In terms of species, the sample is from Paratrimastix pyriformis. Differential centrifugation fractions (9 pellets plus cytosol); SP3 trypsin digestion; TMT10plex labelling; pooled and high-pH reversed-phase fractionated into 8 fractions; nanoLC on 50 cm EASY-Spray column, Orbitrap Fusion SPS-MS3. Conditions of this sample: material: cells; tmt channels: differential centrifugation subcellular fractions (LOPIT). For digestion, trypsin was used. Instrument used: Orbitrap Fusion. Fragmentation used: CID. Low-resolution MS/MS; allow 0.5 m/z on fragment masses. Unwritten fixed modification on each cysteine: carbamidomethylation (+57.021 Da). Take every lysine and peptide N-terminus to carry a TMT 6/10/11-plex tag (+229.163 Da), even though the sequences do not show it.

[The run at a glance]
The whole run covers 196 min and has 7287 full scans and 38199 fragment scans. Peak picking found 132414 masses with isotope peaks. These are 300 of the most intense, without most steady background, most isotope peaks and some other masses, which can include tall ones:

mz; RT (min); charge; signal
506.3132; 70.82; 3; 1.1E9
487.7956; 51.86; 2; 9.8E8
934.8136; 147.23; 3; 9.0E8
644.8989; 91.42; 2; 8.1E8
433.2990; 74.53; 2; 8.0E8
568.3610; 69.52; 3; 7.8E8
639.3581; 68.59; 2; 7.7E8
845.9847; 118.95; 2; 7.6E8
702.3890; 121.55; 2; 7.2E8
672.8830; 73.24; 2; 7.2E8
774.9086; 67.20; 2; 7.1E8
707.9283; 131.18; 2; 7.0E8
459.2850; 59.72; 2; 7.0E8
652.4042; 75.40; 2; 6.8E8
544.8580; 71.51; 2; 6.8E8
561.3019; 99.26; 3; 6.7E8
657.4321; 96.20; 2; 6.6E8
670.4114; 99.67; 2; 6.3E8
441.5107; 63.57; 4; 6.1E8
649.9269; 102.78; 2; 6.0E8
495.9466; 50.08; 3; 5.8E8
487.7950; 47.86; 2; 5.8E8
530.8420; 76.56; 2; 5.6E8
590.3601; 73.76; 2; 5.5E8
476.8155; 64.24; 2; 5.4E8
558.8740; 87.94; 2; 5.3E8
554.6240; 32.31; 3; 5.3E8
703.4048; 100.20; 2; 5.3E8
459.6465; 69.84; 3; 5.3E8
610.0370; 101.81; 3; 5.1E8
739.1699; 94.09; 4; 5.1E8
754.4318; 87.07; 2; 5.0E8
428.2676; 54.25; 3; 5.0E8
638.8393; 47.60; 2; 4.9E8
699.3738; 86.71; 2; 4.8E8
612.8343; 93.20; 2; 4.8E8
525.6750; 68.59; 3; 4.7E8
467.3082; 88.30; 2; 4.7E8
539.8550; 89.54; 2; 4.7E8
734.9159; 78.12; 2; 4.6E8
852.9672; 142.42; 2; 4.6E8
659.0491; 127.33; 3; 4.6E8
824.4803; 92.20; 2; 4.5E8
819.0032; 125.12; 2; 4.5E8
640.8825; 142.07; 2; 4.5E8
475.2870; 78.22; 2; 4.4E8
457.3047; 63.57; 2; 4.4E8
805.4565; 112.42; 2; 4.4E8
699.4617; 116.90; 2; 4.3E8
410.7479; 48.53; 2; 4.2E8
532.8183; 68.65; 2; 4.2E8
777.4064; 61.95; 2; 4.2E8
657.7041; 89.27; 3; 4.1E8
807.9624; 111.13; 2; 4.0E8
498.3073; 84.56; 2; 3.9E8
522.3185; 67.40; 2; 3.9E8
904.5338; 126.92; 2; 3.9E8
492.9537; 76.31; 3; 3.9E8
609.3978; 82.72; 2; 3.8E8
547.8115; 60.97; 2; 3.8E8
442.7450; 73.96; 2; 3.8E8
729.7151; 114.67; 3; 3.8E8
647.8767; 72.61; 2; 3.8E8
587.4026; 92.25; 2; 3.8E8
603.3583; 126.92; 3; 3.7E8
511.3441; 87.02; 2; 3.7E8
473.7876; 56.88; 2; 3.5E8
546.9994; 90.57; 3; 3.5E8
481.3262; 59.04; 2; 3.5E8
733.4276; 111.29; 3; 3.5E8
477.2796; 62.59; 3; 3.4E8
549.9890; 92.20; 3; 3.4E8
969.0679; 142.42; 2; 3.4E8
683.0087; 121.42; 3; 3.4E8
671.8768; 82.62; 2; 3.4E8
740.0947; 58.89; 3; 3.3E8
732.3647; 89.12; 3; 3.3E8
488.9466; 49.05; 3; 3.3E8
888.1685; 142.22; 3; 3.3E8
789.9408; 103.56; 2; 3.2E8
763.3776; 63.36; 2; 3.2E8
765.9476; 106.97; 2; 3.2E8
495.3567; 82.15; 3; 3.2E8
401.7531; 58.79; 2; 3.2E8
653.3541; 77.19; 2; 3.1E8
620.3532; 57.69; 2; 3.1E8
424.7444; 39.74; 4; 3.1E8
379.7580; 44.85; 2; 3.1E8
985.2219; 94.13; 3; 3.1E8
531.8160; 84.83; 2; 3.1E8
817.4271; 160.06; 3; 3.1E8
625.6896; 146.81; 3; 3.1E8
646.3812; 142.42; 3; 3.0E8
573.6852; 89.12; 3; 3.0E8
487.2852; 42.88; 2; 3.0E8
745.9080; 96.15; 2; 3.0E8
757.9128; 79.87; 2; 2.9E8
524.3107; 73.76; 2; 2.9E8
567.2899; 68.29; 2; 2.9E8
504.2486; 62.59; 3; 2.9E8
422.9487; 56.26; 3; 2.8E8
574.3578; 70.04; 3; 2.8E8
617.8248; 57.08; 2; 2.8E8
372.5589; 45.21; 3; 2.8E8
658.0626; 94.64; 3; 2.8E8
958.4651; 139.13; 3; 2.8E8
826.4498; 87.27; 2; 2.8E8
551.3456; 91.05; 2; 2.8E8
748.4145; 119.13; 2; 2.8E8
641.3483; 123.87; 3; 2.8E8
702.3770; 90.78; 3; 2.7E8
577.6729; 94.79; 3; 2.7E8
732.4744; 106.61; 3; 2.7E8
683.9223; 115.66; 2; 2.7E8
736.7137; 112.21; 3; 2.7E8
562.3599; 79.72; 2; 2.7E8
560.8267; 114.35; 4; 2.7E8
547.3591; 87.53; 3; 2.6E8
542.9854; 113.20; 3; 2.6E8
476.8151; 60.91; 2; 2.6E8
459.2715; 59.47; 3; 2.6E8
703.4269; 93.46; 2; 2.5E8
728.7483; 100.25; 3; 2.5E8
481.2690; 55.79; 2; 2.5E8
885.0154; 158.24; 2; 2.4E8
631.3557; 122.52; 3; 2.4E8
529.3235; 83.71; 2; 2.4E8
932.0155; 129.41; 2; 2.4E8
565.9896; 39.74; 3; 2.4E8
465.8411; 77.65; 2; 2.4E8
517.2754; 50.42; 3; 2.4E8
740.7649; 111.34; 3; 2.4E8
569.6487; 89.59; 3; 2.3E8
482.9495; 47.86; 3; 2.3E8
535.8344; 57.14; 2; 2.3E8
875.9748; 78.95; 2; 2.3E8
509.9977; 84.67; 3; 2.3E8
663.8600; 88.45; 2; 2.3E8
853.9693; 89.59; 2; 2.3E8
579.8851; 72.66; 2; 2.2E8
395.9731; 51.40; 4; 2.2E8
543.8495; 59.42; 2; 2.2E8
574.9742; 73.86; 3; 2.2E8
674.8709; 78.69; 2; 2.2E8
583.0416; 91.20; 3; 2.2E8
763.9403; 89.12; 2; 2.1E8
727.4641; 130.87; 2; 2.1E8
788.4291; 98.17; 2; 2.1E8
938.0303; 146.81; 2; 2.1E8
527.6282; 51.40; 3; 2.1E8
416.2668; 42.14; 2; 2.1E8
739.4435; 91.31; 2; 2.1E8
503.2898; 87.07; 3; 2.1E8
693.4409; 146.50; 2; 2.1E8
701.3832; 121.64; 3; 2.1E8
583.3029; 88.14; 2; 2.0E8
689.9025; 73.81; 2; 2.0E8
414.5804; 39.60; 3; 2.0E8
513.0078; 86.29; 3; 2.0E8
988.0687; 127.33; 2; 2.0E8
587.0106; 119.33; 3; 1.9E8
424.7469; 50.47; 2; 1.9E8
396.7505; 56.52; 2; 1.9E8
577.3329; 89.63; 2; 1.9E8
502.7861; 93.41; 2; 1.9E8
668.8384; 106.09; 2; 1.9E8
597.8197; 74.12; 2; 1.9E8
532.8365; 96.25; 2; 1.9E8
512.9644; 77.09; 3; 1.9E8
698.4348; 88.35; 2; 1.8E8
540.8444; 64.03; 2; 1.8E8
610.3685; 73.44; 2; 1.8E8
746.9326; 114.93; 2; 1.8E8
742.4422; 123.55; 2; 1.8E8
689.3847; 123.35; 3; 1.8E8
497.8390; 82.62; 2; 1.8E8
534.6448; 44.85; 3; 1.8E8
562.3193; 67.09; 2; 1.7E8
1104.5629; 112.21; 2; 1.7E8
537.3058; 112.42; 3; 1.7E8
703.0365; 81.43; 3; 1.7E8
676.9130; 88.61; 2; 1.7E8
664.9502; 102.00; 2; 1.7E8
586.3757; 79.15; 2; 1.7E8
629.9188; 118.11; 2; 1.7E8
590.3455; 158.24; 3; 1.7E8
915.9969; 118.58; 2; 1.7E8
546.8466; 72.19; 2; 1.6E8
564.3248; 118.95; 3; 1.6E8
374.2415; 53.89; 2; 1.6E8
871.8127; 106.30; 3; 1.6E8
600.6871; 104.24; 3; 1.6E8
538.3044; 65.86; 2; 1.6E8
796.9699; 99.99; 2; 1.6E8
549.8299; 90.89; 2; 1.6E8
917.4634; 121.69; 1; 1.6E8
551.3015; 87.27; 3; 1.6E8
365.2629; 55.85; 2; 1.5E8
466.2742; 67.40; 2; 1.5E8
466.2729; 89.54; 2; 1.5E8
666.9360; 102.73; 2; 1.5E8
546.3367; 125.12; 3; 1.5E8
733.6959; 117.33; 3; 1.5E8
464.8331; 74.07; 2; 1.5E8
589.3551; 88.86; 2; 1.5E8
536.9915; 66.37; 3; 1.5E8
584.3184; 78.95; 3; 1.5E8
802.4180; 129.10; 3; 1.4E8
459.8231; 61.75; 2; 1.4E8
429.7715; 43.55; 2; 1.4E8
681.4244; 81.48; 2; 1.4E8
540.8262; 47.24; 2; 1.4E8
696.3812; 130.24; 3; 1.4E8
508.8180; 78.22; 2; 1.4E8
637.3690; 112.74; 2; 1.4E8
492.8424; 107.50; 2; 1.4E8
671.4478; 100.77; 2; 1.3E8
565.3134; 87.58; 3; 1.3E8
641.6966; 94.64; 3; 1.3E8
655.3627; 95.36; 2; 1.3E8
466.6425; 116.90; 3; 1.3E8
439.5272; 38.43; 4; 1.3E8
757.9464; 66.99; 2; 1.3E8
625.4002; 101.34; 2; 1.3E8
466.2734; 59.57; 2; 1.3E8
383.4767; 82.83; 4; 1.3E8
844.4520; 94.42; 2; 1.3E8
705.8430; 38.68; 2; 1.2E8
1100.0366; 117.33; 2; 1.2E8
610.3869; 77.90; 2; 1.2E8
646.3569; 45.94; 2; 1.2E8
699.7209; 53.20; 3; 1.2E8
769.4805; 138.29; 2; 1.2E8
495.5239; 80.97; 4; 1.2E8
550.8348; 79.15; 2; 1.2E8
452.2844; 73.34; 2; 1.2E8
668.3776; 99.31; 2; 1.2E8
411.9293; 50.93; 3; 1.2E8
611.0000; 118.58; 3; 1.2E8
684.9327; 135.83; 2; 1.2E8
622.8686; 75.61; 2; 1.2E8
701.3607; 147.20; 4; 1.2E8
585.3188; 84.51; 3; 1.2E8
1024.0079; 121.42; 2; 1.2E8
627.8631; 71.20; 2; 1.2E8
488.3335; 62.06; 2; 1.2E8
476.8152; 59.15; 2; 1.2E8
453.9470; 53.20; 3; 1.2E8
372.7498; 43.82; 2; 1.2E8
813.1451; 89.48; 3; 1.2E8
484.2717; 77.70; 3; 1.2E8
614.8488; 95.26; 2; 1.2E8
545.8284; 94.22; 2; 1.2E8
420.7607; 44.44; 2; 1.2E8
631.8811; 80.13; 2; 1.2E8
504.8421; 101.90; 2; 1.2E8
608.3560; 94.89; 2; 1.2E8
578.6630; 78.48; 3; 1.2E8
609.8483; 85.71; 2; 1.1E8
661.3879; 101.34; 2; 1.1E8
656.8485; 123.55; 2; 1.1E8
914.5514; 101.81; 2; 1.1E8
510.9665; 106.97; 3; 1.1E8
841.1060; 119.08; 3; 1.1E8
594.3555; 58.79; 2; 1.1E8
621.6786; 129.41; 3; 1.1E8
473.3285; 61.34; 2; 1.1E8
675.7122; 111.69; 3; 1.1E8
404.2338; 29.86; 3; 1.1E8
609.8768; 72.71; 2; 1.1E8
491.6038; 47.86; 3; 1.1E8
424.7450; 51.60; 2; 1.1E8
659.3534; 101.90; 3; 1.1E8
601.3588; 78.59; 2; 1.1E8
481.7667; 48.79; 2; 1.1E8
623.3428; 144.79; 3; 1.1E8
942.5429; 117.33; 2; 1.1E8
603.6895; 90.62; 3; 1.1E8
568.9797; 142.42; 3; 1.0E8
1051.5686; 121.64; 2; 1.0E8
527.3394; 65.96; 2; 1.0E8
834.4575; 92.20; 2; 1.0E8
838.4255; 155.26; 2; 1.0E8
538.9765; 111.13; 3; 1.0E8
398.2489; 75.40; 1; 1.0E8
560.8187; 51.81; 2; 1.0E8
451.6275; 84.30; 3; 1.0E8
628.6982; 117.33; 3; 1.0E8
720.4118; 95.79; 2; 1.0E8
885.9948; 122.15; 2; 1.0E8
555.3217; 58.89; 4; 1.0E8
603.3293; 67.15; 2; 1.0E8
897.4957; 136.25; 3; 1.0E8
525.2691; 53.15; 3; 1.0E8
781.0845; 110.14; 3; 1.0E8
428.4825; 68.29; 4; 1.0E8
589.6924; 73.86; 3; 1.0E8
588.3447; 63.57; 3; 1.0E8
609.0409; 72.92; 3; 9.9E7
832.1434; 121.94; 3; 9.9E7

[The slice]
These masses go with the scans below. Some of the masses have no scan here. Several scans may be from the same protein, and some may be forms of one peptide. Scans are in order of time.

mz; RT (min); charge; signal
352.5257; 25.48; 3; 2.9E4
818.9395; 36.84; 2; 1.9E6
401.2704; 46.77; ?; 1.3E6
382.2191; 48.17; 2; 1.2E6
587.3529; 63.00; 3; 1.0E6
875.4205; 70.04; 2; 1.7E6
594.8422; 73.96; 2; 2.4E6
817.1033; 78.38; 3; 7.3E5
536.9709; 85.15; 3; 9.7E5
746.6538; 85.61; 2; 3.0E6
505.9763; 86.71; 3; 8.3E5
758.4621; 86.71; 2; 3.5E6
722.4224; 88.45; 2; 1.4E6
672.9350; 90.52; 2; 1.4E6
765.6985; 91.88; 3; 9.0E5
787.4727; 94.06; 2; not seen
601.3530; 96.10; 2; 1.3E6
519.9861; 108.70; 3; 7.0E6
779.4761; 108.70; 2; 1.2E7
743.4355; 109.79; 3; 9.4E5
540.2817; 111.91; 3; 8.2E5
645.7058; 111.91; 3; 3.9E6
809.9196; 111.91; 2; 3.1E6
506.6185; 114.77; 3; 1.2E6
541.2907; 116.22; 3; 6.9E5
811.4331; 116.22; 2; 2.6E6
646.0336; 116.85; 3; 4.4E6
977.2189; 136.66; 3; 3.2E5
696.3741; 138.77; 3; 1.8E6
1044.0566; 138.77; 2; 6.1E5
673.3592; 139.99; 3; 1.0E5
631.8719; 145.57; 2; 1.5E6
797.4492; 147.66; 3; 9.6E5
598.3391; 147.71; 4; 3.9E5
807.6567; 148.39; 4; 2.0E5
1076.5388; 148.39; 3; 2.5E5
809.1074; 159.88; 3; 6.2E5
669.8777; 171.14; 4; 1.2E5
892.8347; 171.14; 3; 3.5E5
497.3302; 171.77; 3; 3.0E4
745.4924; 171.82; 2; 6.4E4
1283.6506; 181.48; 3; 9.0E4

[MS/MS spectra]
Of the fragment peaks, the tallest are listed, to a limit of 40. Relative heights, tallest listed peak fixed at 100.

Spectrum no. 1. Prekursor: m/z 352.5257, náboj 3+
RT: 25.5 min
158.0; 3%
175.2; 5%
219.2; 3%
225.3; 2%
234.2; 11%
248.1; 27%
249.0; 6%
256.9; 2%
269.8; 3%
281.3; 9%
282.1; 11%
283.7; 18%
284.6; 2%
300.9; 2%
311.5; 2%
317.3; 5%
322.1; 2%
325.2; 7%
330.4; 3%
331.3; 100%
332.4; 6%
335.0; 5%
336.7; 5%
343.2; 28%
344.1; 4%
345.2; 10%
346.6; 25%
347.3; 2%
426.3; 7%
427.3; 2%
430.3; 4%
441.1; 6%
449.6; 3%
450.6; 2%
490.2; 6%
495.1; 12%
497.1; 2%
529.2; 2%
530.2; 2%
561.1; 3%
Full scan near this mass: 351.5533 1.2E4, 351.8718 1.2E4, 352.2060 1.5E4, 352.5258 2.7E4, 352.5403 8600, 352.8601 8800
Fragment annotation:
175.2  y1+
343.2  y3+
490.2  y4+
561.1  y5+
281.3  y5++
495.1  b2+
248.1  b2++
283.7  b3++
346.6  prec-H2O+++
Interpretation: QHAM[Oxidation]PAR
Match confidence: good, 95%
Other possibilities: n/a
From: Serine/threonine-protein kinase CTR1 (PAPYR_3744, A0ABQ8ULF4)

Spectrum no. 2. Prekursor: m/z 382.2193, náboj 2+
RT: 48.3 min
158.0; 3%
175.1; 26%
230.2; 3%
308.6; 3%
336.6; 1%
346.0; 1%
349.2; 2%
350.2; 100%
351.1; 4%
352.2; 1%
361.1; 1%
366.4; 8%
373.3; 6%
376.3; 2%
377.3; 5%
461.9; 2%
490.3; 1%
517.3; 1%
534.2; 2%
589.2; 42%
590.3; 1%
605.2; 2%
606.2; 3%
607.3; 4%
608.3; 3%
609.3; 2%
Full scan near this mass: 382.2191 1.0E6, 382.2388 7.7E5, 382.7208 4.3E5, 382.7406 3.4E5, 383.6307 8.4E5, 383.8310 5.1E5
Fragment annotation: none made
Interpretation: unknown

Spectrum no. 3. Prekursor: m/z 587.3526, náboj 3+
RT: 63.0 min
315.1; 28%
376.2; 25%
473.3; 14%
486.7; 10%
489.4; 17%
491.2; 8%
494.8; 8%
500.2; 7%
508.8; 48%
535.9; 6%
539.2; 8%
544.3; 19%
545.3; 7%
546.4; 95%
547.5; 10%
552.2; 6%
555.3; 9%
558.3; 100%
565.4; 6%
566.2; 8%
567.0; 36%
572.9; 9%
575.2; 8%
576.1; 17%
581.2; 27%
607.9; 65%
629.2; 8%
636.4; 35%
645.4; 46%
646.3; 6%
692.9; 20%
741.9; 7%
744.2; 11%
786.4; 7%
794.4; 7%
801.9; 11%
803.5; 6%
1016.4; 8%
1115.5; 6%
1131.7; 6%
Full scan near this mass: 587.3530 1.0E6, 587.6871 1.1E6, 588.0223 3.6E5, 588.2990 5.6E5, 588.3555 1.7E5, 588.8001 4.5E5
Fragment annotation:
376.2  y1+
489.4  y2+
546.4  y3+
645.4  y4+
744.2  y5+
1131.7  y9+
566.2  y9++
629.2  b3+
315.1  b3++
473.3  b6++
1016.4  b7+
508.8  b7++
1115.5  b8+
558.3  b8++
607.9  b9++
636.4  b10++
692.9  b11++
547.5  y3+ isotope
646.3  y4+ isotope
Interpretation: RQDNTTAVVGLK
Match confidence: firm, 99%
Other possibilities: n/a
From: F-box domain-containing protein (PAPYR_3678, A0ABQ8URD8)

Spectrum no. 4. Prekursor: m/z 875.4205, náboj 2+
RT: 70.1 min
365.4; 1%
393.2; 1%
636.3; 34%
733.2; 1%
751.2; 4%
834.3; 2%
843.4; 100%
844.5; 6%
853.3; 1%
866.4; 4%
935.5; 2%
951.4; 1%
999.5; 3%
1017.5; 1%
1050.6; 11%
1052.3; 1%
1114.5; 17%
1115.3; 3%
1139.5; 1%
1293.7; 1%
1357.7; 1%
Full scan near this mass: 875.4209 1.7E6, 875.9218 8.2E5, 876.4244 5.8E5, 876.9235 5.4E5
Fragment annotation: none made
Interpretation: no confident match

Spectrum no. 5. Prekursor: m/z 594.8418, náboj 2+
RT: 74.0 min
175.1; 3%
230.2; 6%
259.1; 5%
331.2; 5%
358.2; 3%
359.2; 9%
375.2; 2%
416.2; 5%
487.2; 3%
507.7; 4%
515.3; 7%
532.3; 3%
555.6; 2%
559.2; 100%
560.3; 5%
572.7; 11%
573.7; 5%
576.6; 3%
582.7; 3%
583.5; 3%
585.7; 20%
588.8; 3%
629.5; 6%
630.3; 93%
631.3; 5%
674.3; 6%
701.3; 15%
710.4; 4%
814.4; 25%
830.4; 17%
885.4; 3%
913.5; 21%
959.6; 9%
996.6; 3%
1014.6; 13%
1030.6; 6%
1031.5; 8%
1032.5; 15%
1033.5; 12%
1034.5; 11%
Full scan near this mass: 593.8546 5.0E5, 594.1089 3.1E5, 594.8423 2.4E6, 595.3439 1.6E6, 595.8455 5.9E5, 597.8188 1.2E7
Fragment annotation:
175.1  y1+
375.2  y3+
559.2  y5+
674.3  y6+
830.4  y8+
359.2  b1+
416.2  b2+
515.3  b3+
630.3  b4+
701.3  b5+
814.4  b6+
913.5  b7+
1014.6  b8+
259.1  y2-NH3+
358.2  y3-NH3+
996.6  b8-H2O+
331.2  a1+
487.2  a3+
885.4  a7+
585.7  prec-H2O++
560.3  y5+ isotope
631.3  b4+ isotope
Interpretation: EGVDALVTR
Match confidence: firm, 99%
Other possibilities: n/a
From: Branchpoint-bridging protein (PAPYR_5399, A0ABQ8UMD6)

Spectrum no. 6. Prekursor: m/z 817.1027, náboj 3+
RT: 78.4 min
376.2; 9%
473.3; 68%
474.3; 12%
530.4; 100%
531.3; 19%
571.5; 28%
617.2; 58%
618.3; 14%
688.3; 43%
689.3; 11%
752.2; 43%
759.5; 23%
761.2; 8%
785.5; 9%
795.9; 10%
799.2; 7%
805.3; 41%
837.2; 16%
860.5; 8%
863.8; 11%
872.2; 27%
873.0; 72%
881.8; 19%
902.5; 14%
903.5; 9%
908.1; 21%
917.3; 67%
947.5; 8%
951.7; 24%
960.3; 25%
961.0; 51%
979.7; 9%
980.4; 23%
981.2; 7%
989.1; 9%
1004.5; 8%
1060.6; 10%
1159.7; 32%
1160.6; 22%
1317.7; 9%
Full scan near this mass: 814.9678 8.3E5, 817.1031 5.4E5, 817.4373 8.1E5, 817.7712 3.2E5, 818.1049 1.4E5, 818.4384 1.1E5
Fragment annotation:
376.2  y1+
473.3  y2+
530.4  y3+
617.2  y4+
688.3  y5+
759.5  y6+
860.5  y7+
947.5  y8+
1004.5  y9+
902.5  b8+
1060.6  b10+
1159.7  b11+
1317.7  b13+
752.2  b15++
795.9  b16++
881.8  b18++
917.3  b19++
960.3  b20++
989.1  b21++
571.5  b11-H2O++
908.1  b19-H2O++
951.7  b20-H2O++
474.3  y2+ isotope
531.3  y3+ isotope
618.3  y4+ isotope
689.3  y5+ isotope
903.5  b8+ isotope
1160.6  b11+ isotope
Interpretation: AGASSDLAGTVSAQGSTAASGPK
Match confidence: firm, 99%
Other possibilities: n/a
From: Cell wall regulatory locus protein (PAPYR_3051, A0ABQ8UNN9)

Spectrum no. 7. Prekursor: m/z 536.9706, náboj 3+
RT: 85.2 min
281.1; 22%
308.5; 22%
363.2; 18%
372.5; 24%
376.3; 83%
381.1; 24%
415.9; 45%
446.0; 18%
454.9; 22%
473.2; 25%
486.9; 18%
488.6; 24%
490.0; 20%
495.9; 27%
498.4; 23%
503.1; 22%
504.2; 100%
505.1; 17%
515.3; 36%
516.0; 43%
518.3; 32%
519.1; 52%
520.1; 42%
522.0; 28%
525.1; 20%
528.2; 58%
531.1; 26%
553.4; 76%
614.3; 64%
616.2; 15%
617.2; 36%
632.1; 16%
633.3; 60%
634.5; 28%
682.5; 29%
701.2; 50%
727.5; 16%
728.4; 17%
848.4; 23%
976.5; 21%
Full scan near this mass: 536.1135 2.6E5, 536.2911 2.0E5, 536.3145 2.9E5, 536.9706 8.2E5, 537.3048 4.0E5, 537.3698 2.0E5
Fragment annotation:
376.3  y1+
504.2  y2+
633.3  y3+
454.9  y5++
498.4  y6++
515.3  b3+
614.3  b4+
701.2  b5+
848.4  b6+
976.5  b7+
488.6  b7++
553.4  b8++
617.2  b9++
415.9  b6-H2O++
531.1  prec-H2O+++
505.1  y2+ isotope
Interpretation: VDAVSFQEQK
Match confidence: firm, 99%
Other possibilities: n/a
From: F-box domain-containing protein (PAPYR_3678, A0ABQ8URD8)

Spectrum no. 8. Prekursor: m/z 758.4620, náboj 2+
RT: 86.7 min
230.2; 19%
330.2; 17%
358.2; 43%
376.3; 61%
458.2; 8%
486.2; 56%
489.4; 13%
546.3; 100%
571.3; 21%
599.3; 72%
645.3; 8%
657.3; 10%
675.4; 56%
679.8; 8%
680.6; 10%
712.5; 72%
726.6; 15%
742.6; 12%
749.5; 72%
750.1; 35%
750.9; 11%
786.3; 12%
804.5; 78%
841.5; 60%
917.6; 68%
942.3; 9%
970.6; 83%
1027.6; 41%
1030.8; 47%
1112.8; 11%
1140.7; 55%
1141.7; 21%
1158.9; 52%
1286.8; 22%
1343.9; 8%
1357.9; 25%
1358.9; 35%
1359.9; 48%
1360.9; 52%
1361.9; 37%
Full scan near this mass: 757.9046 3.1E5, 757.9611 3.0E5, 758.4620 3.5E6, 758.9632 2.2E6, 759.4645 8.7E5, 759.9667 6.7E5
Fragment annotation:
376.3  y1+
489.4  y2+
546.3  y3+
675.4  y4+
804.5  y5+
917.6  y6+
1030.8  y7+
1158.9  y8+
358.2  b1+
486.2  b2+
599.3  b3+
712.5  b4+
841.5  b5+
970.6  b6+
1027.6  b7+
1140.7  b8+
330.2  a1+
458.2  a2+
571.3  a3+
749.5  prec-H2O++
Interpretation: QQLIEEGIK
Match confidence: firm, 99%
Other possibilities: n/a
From: Branchpoint-bridging protein (PAPYR_5399, A0ABQ8UMD6)

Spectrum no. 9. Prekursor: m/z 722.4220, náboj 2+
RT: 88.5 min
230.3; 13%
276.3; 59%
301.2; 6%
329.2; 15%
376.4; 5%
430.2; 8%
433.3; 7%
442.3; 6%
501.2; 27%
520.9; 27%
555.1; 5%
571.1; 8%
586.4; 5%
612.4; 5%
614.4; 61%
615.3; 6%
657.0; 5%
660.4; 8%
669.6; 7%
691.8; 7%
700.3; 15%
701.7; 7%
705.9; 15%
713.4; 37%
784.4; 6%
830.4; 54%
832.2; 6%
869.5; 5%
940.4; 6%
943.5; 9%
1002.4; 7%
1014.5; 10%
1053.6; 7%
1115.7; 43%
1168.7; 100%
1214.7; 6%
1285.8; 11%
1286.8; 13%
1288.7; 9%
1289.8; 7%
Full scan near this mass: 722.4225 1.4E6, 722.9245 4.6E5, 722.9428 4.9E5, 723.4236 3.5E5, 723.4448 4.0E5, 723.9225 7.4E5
Fragment annotation:
276.3  y2+
830.4  y8+
943.5  y9+
1014.5  y10+
1115.7  y11+
329.2  b1+
430.2  b2+
501.2  b3+
614.4  b4+
869.5  b7+
940.4  b8+
1053.6  b9+
1168.7  b10+
301.2  a1+
586.4  a4+
713.4  prec-H2O++
615.3  b4+ isotope
Interpretation: VTALPGTAIDTR
Match confidence: tentative, 50%
Other possibilities: VTALPGTALDTR [tentative, 50%]
From: Serine/threonine-protein kinase CTR1 (PAPYR_3744, A0ABQ8ULF4)

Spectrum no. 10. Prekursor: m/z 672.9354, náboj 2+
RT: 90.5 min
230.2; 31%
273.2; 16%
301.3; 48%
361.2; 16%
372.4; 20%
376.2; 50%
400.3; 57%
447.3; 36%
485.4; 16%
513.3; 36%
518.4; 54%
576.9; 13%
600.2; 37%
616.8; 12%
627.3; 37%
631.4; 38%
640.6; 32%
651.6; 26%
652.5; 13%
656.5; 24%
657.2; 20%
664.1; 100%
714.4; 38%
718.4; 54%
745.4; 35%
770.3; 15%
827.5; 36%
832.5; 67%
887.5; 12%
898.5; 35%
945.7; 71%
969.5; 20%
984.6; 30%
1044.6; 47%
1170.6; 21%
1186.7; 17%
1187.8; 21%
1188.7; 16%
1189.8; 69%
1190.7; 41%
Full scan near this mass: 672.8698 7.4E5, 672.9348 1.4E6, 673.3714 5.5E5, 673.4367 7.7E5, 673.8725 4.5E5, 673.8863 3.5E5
Fragment annotation:
376.2  y1+
447.3  y2+
518.4  y3+
631.4  y4+
718.4  y5+
832.5  y6+
945.7  y7+
1044.6  y8+
301.3  b1+
400.3  b2+
513.3  b3+
627.3  b4+
714.4  b5+
827.5  b6+
898.5  b7+
969.5  b8+
273.2  a1+
372.4  a2+
485.4  a3+
664.1  prec-H2O++
Interpretation: AVLNSLAAK
Match confidence: firm, 99%
Other possibilities: n/a
From: Cell wall regulatory locus protein (PAPYR_3051, A0ABQ8UNN9)

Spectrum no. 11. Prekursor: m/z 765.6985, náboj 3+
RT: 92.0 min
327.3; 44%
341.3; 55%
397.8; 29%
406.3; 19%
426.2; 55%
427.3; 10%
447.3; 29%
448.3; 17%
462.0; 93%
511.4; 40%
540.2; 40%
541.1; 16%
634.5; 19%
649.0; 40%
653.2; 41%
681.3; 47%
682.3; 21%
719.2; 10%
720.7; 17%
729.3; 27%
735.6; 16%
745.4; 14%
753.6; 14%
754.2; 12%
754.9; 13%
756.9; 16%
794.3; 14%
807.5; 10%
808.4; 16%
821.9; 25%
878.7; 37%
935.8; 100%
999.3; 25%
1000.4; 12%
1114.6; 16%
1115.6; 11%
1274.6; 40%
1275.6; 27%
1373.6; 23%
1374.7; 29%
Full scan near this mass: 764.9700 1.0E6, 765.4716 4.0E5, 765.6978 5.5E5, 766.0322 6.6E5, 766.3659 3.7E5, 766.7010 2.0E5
Fragment annotation:
426.2  y4+
540.2  y5+
653.2  y6+
327.3  y6++
999.3  y8+
1114.6  y9+
1274.6  y10+
1373.6  y11+
447.3  b2+
681.3  b4+
341.3  b4++
794.3  b5+
397.8  b5++
462.0  b6++
511.4  b7++
649.0  b9++
729.3  b10++
821.9  b11++
878.7  b12++
935.8  b13++
427.3  y4+ isotope
541.1  y5+ isotope
682.3  b4+ isotope
1000.4  y8+ isotope
1115.6  y9+ isotope
1275.6  y10+ isotope
Interpretation: GCPHLQVCDCWLNPGPR
Match confidence: firm, 99%
Other possibilities: n/a
From: F-box domain-containing protein (PAPYR_3678, A0ABQ8URD8)

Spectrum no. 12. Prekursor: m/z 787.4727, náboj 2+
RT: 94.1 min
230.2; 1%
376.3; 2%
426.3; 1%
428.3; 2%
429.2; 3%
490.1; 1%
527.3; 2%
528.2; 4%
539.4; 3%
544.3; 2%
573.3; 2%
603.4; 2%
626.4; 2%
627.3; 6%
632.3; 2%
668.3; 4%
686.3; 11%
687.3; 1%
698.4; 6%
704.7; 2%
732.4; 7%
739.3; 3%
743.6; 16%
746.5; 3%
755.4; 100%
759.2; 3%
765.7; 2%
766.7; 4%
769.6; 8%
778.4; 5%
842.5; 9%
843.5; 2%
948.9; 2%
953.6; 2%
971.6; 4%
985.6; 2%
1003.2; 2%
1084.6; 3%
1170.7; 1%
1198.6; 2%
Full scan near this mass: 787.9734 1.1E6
Fragment annotation:
632.3  y4+
842.5  y6+
1084.6  y8+
603.4  b3+
732.4  b4+
778.4  prec-H2O++
843.5  y6+ isotope
Interpretation: M[Oxidation]LIEPLGAQK
Match confidence: good, 90%
Other possibilities: n/a
From: Bifunctional protein FolD (PAPYR_7243, A0ABQ8UHG2)

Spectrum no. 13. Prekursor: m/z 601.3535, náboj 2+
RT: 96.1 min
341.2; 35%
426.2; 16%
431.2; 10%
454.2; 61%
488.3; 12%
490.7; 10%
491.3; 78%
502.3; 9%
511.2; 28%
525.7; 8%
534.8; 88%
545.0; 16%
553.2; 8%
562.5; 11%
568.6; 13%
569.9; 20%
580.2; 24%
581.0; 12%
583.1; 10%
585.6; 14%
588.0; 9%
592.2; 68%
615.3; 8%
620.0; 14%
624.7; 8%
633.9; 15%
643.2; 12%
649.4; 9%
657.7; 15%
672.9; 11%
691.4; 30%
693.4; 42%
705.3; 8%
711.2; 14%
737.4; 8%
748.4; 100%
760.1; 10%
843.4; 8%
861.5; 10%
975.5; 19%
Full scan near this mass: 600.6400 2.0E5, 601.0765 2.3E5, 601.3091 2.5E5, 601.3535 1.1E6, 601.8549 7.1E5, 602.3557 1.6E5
Fragment annotation: none made
Interpretation: unknown

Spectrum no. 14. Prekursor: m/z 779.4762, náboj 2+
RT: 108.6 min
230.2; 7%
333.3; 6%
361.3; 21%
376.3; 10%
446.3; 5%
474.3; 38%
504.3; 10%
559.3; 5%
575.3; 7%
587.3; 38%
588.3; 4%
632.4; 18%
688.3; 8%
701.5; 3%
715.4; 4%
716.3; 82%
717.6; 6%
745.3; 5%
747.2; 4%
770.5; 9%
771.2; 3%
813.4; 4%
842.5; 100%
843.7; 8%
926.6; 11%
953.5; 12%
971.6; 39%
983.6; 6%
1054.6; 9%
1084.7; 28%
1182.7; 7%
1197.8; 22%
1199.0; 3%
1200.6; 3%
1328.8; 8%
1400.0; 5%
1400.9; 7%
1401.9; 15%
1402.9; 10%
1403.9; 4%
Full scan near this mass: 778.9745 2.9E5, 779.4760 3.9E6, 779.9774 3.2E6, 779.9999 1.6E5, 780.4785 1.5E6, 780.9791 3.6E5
Relative to scan 12, this peptide measures about 15.99 Da lighter. Recurring here: that scan's y4+, y6+ and y8+. Shifted by that mass: scan 12's b3+ to 587.3, b4+ to 716.3.
Fragment annotation:
376.3  y1+
504.3  y2+
575.3  y3+
632.4  y4+
745.3  y5+
842.5  y6+
971.6  y7+
1084.7  y8+
1197.8  y9+
361.3  b1+
474.3  b2+
587.3  b3+
716.3  b4+
813.4  b5+
926.6  b6+
983.6  b7+
1054.6  b8+
1182.7  b9+
953.5  y7-H2O+
333.3  a1+
446.3  a2+
559.3  a3+
688.3  a4+
770.5  prec-H2O++
588.3  b3+ isotope
843.7  y6+ isotope
Interpretation: MLIEPLGAQK
Match confidence: firm, 99%
Other possibilities: n/a
From: Bifunctional protein FolD (PAPYR_7243, A0ABQ8UHG2)

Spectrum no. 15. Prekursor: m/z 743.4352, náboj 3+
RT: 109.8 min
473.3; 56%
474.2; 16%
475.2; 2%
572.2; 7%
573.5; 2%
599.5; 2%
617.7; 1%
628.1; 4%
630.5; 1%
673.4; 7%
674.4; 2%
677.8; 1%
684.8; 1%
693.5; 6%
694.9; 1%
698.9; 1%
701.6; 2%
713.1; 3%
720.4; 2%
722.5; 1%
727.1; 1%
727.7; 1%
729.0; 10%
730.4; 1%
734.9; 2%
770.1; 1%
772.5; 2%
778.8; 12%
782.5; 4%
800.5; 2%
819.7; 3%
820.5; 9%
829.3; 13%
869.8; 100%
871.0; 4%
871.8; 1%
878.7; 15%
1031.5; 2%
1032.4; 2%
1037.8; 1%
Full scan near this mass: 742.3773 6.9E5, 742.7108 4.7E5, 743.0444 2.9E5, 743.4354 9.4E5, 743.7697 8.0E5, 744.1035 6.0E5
Fragment annotation:
473.3  y2+
572.2  y3+
673.4  y4+
772.5  y5+
1031.5  b9+
693.5  b13++
729.0  b14++
778.8  b15++
829.3  b16++
878.7  b17++
782.5  b6-H2O+
869.8  b17-H2O++
474.2  y2+ isotope
674.4  y4+ isotope
Interpretation: EGVITASGSPSGLAVTVPK
Match confidence: good, 90%
Other possibilities: n/a
From: Cell wall regulatory locus protein (PAPYR_3051, A0ABQ8UNN9)

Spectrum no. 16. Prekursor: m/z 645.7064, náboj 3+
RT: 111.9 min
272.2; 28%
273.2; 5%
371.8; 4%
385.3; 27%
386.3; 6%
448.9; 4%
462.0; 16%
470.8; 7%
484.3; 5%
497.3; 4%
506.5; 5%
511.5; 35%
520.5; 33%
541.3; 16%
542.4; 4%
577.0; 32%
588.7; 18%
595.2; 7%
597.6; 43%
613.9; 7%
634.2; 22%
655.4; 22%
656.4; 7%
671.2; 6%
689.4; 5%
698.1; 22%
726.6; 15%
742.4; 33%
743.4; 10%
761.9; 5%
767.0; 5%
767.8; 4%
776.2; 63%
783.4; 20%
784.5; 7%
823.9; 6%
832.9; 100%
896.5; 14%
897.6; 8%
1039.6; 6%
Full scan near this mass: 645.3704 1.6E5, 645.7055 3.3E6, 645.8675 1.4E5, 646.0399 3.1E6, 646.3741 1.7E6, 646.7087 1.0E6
Fragment annotation:
272.2  y2+
385.3  y3+
484.3  y4+
541.3  y5+
655.4  y6+
783.4  y7+
896.5  y8+
448.9  y8++
597.6  y11++
595.2  b3+
742.4  b4+
371.8  b4++
470.8  b6++
1039.6  b7+
520.5  b7++
577.0  b8++
698.1  b10++
726.6  b11++
776.2  b12++
832.9  b13++
462.0  b6-H2O++
511.5  b7-H2O++
767.0  b12-H2O++
588.7  y11-H2O++ or y11-NH3++
386.3  y3+ isotope
542.4  y5+ isotope
656.4  y6+ isotope
743.4  b4+ isotope
784.5  y7+ isotope
897.6  y8+ isotope
Interpretation: HDLFPTVIQNGVLPR
Match confidence: firm, 99%
Other possibilities: n/a
From: Bifunctional protein FolD (PAPYR_7243, A0ABQ8UHG2)

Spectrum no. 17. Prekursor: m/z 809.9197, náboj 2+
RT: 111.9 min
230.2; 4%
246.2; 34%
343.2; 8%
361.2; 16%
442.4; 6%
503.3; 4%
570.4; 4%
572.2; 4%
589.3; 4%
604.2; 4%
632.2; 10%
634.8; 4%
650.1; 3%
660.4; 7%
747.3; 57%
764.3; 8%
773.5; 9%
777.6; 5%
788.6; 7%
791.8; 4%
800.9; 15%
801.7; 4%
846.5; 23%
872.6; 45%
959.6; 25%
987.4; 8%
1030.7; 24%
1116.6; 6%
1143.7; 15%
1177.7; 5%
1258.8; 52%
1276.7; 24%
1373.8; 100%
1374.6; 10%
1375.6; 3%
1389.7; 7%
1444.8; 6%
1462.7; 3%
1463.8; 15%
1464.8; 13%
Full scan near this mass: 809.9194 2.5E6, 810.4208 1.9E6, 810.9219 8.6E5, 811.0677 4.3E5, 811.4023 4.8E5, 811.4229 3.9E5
Fragment annotation:
246.2  y2+
361.2  y3+
589.3  y5+
660.4  y6+
773.5  y7+
872.6  y8+
987.4  y9+
1116.6  y10+
1276.7  y11+
503.3  b2+
632.2  b3+
747.3  b4+
846.5  b5+
959.6  b6+
1030.7  b7+
1143.7  b8+
1258.8  b9+
1373.8  b10+
1444.8  b11+
572.2  y5-NH3+
604.2  a3+
800.9  prec-H2O++
1374.6  b10+ isotope
Interpretation: LCEDVLALDDAR
Match confidence: firm, 99%
Other possibilities: n/a
From: Nop domain-containing protein (PAPYR_13350, A0ABQ8U0G9)

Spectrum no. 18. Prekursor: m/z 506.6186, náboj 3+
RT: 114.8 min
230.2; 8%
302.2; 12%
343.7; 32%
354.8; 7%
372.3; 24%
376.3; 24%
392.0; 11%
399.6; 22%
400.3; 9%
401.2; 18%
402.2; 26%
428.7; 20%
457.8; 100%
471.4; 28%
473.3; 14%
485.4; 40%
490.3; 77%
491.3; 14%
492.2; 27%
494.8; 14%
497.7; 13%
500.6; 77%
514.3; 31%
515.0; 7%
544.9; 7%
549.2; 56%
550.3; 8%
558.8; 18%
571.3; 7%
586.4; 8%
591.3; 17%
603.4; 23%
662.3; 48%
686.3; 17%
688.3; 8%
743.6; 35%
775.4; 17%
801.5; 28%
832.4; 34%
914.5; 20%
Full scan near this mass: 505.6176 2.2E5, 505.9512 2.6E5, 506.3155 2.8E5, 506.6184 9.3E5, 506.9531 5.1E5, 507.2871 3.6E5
Fragment annotation:
402.2  y3+
549.2  y4+
686.3  y5+
343.7  y5++
372.3  y6++
428.7  y7++
514.3  y9++
571.3  y10++
492.2  b2+
591.3  b3+
662.3  b4+
775.4  b5+
832.4  b6+
485.4  b7++
558.8  b8++
500.6  prec-H2O+++
550.3  y4+ isotope
Interpretation: FDVALGHFLNR
Match confidence: firm, 99%
Other possibilities: n/a
From: a variant or close relative of Serine/threonine-protein kinase CTR1 (PAPYR_3744, A0ABQ8ULF4)

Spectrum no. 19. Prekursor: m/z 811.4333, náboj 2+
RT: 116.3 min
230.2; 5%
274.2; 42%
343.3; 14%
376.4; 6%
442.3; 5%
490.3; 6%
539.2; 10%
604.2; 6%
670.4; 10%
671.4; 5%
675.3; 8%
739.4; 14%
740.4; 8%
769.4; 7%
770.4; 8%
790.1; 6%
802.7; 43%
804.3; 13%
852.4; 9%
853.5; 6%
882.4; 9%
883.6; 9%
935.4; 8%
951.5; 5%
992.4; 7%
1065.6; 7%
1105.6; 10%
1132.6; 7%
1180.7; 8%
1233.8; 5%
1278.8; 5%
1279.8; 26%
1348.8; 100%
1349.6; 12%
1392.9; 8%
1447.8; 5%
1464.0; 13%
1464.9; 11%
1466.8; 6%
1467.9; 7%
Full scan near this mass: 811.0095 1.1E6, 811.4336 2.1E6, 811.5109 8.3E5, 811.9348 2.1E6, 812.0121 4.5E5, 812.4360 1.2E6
Fragment annotation:
274.2  y2+
1132.6  y11+
1279.8  y12+
343.3  b1+
490.3  b2+
604.2  b3+
675.3  b4+
804.3  b5+
935.4  b6+
992.4  b7+
1105.6  b8+
1233.8  b10+
1348.8  b11+
1447.8  b12+
442.3  y4-H2O+
670.4  y7-NH3+
802.7  prec-H2O++
671.4  y7-NH3+ isotope
1349.6  b11+ isotope
Interpretation: LFNAEMGLGADVR
Match confidence: firm, 99%
Other possibilities: n/a
From: Cell wall regulatory locus protein (PAPYR_3051, A0ABQ8UNN9)

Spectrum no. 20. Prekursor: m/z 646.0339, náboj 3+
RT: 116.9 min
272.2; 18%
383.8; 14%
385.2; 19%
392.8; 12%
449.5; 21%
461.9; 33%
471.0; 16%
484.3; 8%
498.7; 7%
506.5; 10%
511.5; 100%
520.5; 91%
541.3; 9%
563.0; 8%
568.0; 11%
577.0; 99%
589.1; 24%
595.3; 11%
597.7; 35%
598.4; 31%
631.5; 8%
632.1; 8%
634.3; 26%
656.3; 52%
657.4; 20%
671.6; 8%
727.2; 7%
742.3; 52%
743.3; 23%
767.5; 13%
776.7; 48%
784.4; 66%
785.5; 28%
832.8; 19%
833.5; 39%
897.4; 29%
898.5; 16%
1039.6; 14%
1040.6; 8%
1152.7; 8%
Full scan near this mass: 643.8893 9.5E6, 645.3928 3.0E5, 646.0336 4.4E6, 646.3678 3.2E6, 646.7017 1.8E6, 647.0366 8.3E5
Against scan 16, this peptide measures about 0.98 Da heavier. Shared peaks include that scan's b8++, b12++, b13++, y2+, y3+, y4+, y5+ and y11++.
Fragment annotation:
272.2  y2+
385.2  y3+
484.3  y4+
541.3  y5+
656.3  y6+
784.4  y7+
392.8  y7++
897.4  y8+
449.5  y8++
498.7  y9++
597.7  y11++
671.6  y12++
595.3  b3+
742.3  b4+
471.0  b6++
1039.6  b7+
520.5  b7++
1152.7  b8+
577.0  b8++
776.7  b12++
832.8  b13++
511.5  b7-H2O++
568.0  b8-H2O++
632.1  b9-H2O++
767.5  b12-H2O++
657.4  y6+ isotope
743.3  b4+ isotope
898.5  y8+ isotope
1040.6  b7+ isotope
Interpretation: HDLFPTVIQN[Deamidated]GVLPR
Match confidence: firm, 98%
Other possibilities: n/a
From: Bifunctional protein FolD (PAPYR_7243, A0ABQ8UHG2)

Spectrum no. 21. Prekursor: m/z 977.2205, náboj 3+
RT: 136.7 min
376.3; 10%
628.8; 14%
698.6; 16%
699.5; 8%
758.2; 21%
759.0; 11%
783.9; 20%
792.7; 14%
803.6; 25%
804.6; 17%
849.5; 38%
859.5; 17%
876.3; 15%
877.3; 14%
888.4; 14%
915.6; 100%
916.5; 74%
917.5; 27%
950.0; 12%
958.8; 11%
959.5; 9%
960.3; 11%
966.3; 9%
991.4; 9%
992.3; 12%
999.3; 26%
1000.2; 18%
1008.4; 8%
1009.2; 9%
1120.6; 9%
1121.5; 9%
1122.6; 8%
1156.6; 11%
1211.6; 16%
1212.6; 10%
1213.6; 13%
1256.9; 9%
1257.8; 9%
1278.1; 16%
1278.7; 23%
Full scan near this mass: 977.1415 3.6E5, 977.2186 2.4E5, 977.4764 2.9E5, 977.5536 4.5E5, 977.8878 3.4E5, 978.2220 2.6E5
Fragment annotation:
376.3  y1+
915.6  y6+
1156.6  b9+
758.2  b13++
958.8  b17++
1008.4  b18++
1120.6  b20++
1278.1  b23++
698.6  b12-H2O++
916.5  y6+ isotope
Interpretation: ALLPNAAFEVSATSLNSVPQTNVK
Match confidence: tentative, 60%
Other possibilities: none of these [tentative, 40%]
From: a variant or close relative of Serine/threonine-protein kinase CTR1 (PAPYR_3744, A0ABQ8ULF4), if the peptide is right

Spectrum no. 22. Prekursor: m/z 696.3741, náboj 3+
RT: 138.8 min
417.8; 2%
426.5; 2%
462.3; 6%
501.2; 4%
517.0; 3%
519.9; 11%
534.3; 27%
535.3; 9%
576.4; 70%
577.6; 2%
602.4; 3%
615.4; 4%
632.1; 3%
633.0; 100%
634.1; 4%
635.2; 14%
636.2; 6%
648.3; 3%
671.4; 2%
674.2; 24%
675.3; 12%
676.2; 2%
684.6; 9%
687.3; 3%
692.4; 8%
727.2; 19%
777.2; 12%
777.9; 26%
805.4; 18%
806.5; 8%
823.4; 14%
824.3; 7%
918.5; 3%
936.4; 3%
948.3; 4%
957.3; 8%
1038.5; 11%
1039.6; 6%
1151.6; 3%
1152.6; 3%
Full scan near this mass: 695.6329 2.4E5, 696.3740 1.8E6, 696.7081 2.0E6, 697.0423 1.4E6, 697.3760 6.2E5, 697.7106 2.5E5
Fragment annotation:
534.3  y4+
692.4  y6+
823.4  y7+
936.4  y8+
501.2  b3+
602.4  b4+
1038.5  b8+
519.9  b8++
1151.6  b9+
576.4  b9++
633.0  b10++
727.2  b12++
777.9  b13++
805.4  y7-H2O+
918.5  y8-H2O+
671.4  b5-H2O+
535.3  y4+ isotope
806.5  y7-H2O+ isotope
824.3  y7+ isotope
1039.6  b8+ isotope
1152.6  b9+ isotope
Interpretation: ATVTSYADLLMGTPYVR
Match confidence: firm, 99%
Other possibilities: n/a
From: Cell wall regulatory locus protein (PAPYR_3051, A0ABQ8UNN9)

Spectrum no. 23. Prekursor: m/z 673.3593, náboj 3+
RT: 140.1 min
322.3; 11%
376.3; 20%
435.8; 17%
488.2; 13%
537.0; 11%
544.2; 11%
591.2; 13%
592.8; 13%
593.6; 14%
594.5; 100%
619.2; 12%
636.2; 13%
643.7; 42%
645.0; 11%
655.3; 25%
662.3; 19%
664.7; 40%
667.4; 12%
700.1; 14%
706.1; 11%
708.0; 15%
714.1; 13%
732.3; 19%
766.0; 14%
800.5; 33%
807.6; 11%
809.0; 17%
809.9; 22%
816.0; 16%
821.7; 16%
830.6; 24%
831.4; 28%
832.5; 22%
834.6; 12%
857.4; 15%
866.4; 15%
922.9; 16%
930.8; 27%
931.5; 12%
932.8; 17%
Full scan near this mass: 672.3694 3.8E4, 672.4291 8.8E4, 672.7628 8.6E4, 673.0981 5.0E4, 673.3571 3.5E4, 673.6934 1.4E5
Fragment annotation:
619.2  y5+
732.3  y6+
831.4  y7+
830.6  y14++
435.8  b5++
537.0  b7++
594.5  b8++
643.7  b9++
866.4  b13++
922.9  b14++
800.5  b12-H2O++
488.2  b2+ or y4+
766.0  b11++ or y13++
667.4  prec-H2O+++
Interpretation: EERPEAMDVLMSILR
Match confidence: firm, 99%
Other possibilities: n/a
From: Serine/threonine-protein kinase CTR1 (PAPYR_3744, A0ABQ8ULF4)

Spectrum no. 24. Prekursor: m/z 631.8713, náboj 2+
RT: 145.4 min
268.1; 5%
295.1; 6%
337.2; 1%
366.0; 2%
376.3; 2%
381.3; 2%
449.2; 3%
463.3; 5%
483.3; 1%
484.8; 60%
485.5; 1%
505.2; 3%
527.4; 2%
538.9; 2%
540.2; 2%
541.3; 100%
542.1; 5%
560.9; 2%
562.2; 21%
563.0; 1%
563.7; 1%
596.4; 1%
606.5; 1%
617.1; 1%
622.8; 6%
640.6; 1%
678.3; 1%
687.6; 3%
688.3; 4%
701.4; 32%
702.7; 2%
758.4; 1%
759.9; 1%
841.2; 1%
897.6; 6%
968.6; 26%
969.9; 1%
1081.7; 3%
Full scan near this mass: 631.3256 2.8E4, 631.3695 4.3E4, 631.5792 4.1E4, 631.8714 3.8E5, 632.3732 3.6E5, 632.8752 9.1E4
Fragment annotation:
295.1  y2+
562.2  y5+
505.2  b2+
701.4  b4+
897.6  b6+
968.6  b7+
1081.7  b8+
622.8  prec-H2O++
Interpretation: FQPVPVALY
Match confidence: firm, 99%
Other possibilities: n/a
From: Cell wall regulatory locus protein (PAPYR_3051, A0ABQ8UNN9)

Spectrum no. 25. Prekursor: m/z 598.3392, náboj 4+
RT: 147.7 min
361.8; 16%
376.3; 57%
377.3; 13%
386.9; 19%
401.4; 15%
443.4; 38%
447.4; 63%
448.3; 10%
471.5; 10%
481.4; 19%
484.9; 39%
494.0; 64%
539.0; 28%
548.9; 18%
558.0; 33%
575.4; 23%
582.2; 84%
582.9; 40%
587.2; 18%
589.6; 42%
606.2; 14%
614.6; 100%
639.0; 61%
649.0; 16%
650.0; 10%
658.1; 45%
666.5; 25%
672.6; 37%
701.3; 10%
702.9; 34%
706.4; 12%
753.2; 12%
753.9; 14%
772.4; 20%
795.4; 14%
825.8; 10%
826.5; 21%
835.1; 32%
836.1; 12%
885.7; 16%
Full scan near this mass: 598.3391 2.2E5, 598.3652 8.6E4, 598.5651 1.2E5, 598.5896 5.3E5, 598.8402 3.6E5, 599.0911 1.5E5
Fragment annotation:
376.3  y1+
447.4  y2+
575.4  y3+
361.8  y4++
481.4  y7++
539.0  y8++
582.2  y9++
639.0  y10++
702.9  y11++
701.3  b5+
772.4  b6+
885.7  b7+
558.0  b9++
614.6  b10++
658.1  b11++
835.1  b15++
548.9  b9-H2O++
649.0  b11-H2O++
706.4  b12-H2O++
377.3  y1+ isotope
448.3  y2+ isotope
Interpretation: SAIEAALTQLSDPAAFQAK
Match confidence: firm, 99%
Other possibilities: n/a
From: Bifunctional protein FolD (PAPYR_7243, A0ABQ8UHG2)

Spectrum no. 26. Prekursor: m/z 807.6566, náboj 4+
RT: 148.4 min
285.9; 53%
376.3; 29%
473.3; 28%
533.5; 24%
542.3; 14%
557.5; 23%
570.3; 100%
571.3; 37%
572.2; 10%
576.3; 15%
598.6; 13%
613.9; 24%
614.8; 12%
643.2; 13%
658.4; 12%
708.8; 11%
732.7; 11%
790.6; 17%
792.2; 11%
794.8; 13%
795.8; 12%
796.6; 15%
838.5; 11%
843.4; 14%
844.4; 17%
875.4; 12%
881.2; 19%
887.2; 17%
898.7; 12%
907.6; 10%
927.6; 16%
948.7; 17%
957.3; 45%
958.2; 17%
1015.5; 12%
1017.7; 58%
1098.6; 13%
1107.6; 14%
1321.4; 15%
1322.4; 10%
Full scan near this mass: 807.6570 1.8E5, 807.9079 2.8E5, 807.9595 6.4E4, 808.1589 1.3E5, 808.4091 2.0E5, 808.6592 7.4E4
Fragment annotation:
376.3  y1+
473.3  y2+
570.3  y3+
285.9  y3++
1015.5  y7+
658.4  y9++
643.2  b5+
927.6  b8+
843.4  b14++
907.6  b15++
957.3  b16++
571.3  y3+ isotope
Interpretation: GAIGDVANWLDENTQVNWDDSQPPK
Match confidence: good, 90%
Other possibilities: n/a
From: Uncharacterized protein (PAPYR_10876, A0ABQ8UC81)

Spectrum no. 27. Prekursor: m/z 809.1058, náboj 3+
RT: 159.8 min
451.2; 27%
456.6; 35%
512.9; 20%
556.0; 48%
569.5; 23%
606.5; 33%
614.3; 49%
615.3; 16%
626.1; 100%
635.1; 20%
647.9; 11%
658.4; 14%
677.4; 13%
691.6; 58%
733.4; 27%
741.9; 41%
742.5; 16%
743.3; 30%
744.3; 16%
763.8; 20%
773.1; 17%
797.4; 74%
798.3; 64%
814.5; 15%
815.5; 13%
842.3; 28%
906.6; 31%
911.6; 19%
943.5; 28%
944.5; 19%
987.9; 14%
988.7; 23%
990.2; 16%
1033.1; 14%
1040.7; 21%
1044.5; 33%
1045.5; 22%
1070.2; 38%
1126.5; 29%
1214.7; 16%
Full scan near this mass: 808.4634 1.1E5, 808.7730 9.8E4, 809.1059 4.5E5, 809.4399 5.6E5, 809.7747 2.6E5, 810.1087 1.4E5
Fragment annotation:
451.2  y3+
743.3  y5+
943.5  y7+
1044.5  y8+
658.4  y11++
814.5  y14++
911.6  b6+
556.0  b8++
606.5  b9++
635.1  b10++
691.6  b11++
741.9  b12++
842.3  b14++
987.9  b16++
1126.5  b18++
614.3  y4+ or b3+
906.6  y16++ or b15++
744.3  y5+ isotope
944.5  y7+ isotope
1045.5  y8+ isotope
Interpretation: WTPALLQATGLTEAEYYLR
Match confidence: firm, 99%
Other possibilities: n/a
From: Uncharacterized protein (PAPYR_10876, A0ABQ8UC81)

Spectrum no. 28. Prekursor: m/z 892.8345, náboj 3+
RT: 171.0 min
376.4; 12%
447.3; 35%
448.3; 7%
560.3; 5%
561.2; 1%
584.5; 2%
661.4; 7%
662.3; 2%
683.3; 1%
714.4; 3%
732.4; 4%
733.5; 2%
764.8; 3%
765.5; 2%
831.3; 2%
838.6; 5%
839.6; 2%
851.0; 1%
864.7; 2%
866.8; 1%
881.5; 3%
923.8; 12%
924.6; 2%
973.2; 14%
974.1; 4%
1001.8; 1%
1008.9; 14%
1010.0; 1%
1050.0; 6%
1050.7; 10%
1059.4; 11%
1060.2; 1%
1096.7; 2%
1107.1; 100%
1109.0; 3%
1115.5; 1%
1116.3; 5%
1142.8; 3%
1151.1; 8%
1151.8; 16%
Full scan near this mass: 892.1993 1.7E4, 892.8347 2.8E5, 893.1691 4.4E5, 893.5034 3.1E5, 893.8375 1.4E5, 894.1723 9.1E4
Fragment annotation:
376.4  y1+
447.3  y2+
560.3  y3+
661.4  y4+
732.4  y5+
923.8  b15++
973.2  b16++
1008.9  b17++
1059.4  b18++
1151.1  b20++
714.4  y5-H2O+
764.8  b12-H2O++
1050.0  b18-H2O++
448.3  y2+ isotope
561.2  y3+ isotope
662.3  y4+ isotope
733.5  y5+ isotope
Interpretation: ASQPLEQLAESYEVAVATIAK
Match confidence: good, 90%
Other possibilities: n/a
From: a variant or close relative of Serine/threonine-protein kinase CTR1 (PAPYR_3744, A0ABQ8ULF4)

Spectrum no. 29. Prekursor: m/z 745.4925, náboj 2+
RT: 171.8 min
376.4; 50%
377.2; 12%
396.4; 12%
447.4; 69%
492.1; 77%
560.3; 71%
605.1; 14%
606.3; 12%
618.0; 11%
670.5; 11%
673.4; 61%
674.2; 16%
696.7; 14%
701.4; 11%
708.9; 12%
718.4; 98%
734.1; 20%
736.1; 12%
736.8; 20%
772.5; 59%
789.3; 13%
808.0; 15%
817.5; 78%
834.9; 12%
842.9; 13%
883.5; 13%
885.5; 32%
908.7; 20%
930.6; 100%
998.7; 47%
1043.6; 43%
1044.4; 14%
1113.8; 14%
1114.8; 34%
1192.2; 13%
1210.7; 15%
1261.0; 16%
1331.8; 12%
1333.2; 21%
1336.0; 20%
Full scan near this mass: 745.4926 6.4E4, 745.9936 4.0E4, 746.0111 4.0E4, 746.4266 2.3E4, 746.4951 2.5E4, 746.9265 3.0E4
Fragment annotation:
376.4  y1+
447.4  y2+
560.3  y3+
673.4  y4+
772.5  y5+
885.5  y6+
998.7  y7+
1113.8  y8+
492.1  b2+
605.1  b3+
718.4  b4+
817.5  b5+
930.6  b6+
1043.6  b7+
1114.8  b8+
Interpretation: FDLLVLLAK
Match confidence: firm, 99%
Other possibilities: n/a
From: Serine/threonine-protein kinase CTR1 (PAPYR_3744, A0ABQ8ULF4)

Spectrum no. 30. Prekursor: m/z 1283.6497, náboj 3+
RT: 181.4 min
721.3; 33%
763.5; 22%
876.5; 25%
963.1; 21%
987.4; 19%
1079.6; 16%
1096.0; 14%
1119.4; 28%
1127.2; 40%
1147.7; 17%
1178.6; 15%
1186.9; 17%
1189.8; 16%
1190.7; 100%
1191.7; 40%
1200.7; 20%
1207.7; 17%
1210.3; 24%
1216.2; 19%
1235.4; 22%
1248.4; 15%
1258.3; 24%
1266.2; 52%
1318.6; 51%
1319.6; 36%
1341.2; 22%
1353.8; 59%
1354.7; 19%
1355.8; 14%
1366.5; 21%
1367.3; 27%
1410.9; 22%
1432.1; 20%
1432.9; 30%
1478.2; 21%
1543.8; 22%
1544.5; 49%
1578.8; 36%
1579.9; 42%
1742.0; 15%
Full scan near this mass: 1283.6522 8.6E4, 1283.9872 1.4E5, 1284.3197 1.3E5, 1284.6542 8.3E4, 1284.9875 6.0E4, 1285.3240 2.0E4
Fragment annotation:
763.5  y4+
876.5  y5+
1119.4  y7+
1318.6  y9+
1578.8  y11+
721.3  b5+
1353.8  b10+
1410.9  b11+
1079.6  b18++
1266.2  b21++
1543.8  b26++
1127.2  b19-H2O++
1200.7  b20-H2O++
1478.2  b25-H2O++
1190.7  y8+ or b9+
1319.6  y9+ isotope
1354.7  b10+ isotope
1579.9  y11+ isotope
Interpretation: AYGSLLQDLYGDTELSDSLFIQADQLEEEK
Match confidence: tentative, 55%
Other possibilities: AYGSLLQDLYGDTDLSDTLFIQADQLEEEK [speculative, 30%]
From: Serine/threonine-protein kinase CTR1 (PAPYR_3744, A0ABQ8ULF4), if the peptide is right

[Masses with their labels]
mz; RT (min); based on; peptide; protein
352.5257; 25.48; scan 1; QHAM[Oxidation]PAR; Serine/threonine-protein kinase CTR1 (A0ABQ8ULF4)
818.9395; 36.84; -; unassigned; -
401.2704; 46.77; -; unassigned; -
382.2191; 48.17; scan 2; unassigned; -
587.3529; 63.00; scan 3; RQDNTTAVVGLK; F-box domain-containing protein (A0ABQ8URD8)
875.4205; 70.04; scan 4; unassigned; -
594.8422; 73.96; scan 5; EGVDALVTR; Branchpoint-bridging protein (A0ABQ8UMD6)
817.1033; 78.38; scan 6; AGASSDLAGTVSAQGSTAASGPK; Cell wall regulatory locus protein (A0ABQ8UNN9)
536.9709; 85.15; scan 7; VDAVSFQEQK; F-box domain-containing protein (A0ABQ8URD8)
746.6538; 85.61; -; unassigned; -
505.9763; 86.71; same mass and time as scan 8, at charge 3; QQLIEEGIK; Branchpoint-bridging protein (A0ABQ8UMD6)
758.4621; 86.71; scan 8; QQLIEEGIK; Branchpoint-bridging protein (A0ABQ8UMD6)
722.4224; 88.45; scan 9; VTALPGTAIDTR (I or L uncertain); Serine/threonine-protein kinase CTR1 (A0ABQ8ULF4)
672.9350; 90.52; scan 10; AVLNSLAAK; Cell wall regulatory locus protein (A0ABQ8UNN9)
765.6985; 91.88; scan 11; GCPHLQVCDCWLNPGPR; F-box domain-containing protein (A0ABQ8URD8)
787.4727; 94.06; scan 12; M[Oxidation]LIEPLGAQK; Bifunctional protein FolD (A0ABQ8UHG2)
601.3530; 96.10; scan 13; unassigned; -
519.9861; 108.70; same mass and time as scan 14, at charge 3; MLIEPLGAQK; Bifunctional protein FolD (A0ABQ8UHG2)
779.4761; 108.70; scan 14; MLIEPLGAQK; Bifunctional protein FolD (A0ABQ8UHG2)
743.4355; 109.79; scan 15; EGVITASGSPSGLAVTVPK; Cell wall regulatory locus protein (A0ABQ8UNN9)
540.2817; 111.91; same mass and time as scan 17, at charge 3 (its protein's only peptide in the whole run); LCEDVLALDDAR; Nop domain-containing protein (A0ABQ8U0G9) (rests on one peptide)
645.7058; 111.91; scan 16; HDLFPTVIQNGVLPR; Bifunctional protein FolD (A0ABQ8UHG2)
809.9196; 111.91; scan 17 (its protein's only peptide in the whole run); LCEDVLALDDAR; Nop domain-containing protein (A0ABQ8U0G9) (rests on one peptide)
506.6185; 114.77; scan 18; FDVALGHFLNR; a variant or close relative of Serine/threonine-protein kinase CTR1 (A0ABQ8ULF4)
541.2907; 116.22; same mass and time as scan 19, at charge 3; LFNAEMGLGADVR; Cell wall regulatory locus protein (A0ABQ8UNN9)
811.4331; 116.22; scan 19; LFNAEMGLGADVR; Cell wall regulatory locus protein (A0ABQ8UNN9)
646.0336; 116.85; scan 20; HDLFPTVIQN[Deamidated]GVLPR; Bifunctional protein FolD (A0ABQ8UHG2)
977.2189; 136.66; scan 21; ALLPNAAFEVSATSLNSVPQTNVK (uncertain); a variant or close relative of Serine/threonine-protein kinase CTR1 (A0ABQ8ULF4), if the peptide is right
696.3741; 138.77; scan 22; ATVTSYADLLMGTPYVR; Cell wall regulatory locus protein (A0ABQ8UNN9)
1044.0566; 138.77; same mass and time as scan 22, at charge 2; ATVTSYADLLMGTPYVR; Cell wall regulatory locus protein (A0ABQ8UNN9)
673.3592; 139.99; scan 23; EERPEAMDVLMSILR; Serine/threonine-protein kinase CTR1 (A0ABQ8ULF4)
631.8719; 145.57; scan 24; FQPVPVALY; Cell wall regulatory locus protein (A0ABQ8UNN9)
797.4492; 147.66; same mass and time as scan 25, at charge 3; SAIEAALTQLSDPAAFQAK; Bifunctional protein FolD (A0ABQ8UHG2)
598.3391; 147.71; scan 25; SAIEAALTQLSDPAAFQAK; Bifunctional protein FolD (A0ABQ8UHG2)
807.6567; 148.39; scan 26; GAIGDVANWLDENTQVNWDDSQPPK; Uncharacterized protein (A0ABQ8UC81)
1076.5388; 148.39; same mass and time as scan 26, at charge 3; GAIGDVANWLDENTQVNWDDSQPPK; Uncharacterized protein (A0ABQ8UC81)
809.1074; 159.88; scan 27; WTPALLQATGLTEAEYYLR; Uncharacterized protein (A0ABQ8UC81)
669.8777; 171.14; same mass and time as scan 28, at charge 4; ASQPLEQLAESYEVAVATIAK; a variant or close relative of Serine/threonine-protein kinase CTR1 (A0ABQ8ULF4)
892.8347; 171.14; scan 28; ASQPLEQLAESYEVAVATIAK; a variant or close relative of Serine/threonine-protein kinase CTR1 (A0ABQ8ULF4)
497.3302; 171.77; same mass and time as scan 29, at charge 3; FDLLVLLAK; Serine/threonine-protein kinase CTR1 (A0ABQ8ULF4)
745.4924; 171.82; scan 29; FDLLVLLAK; Serine/threonine-protein kinase CTR1 (A0ABQ8ULF4)
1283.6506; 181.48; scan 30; AYGSLLQDLYGDTELSDSLFIQADQLEEEK (uncertain); Serine/threonine-protein kinase CTR1 (A0ABQ8ULF4), if the peptide is right

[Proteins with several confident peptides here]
- Scans 1, 9, 18, 23, 28 and 29: 6 peptides of Serine/threonine-protein kinase CTR1 (PAPYR_3744, A0ABQ8ULF4) or of its close relatives. Scans 21 and 30 may belong here too.
- Scans 3, 7 and 11: 3 peptides of F-box domain-containing protein (PAPYR_3678, A0ABQ8URD8). These scans cover residues 66-75, 171-182 and 214-230 of its 1064 residues.
- Scans 5 and 8: 2 peptides of Branchpoint-bridging protein (PAPYR_5399, A0ABQ8UMD6). These scans cover residues 54-62 and 116-124 of its 482 residues.
- Scans 6, 10, 15, 19, 22 and 24: 6 peptides of Cell wall regulatory locus protein (PAPYR_3051, A0ABQ8UNN9). These scans cover residues 245-257, 379-387, 400-416, 802-810, 1169-1191 and 1536-1554 of its 1778 residues.
- Scans 12, 14, 16, 20 and 25: 3 peptides of Bifunctional protein FolD (PAPYR_7243, A0ABQ8UHG2). These scans cover residues 173-182, 211-229 and 420-434 of its 457 residues.
- Scans 26 and 27: 2 peptides of Uncharacterized protein (PAPYR_10876, A0ABQ8UC81). These scans cover residues 38-62 and 352-370 of its 1160 residues.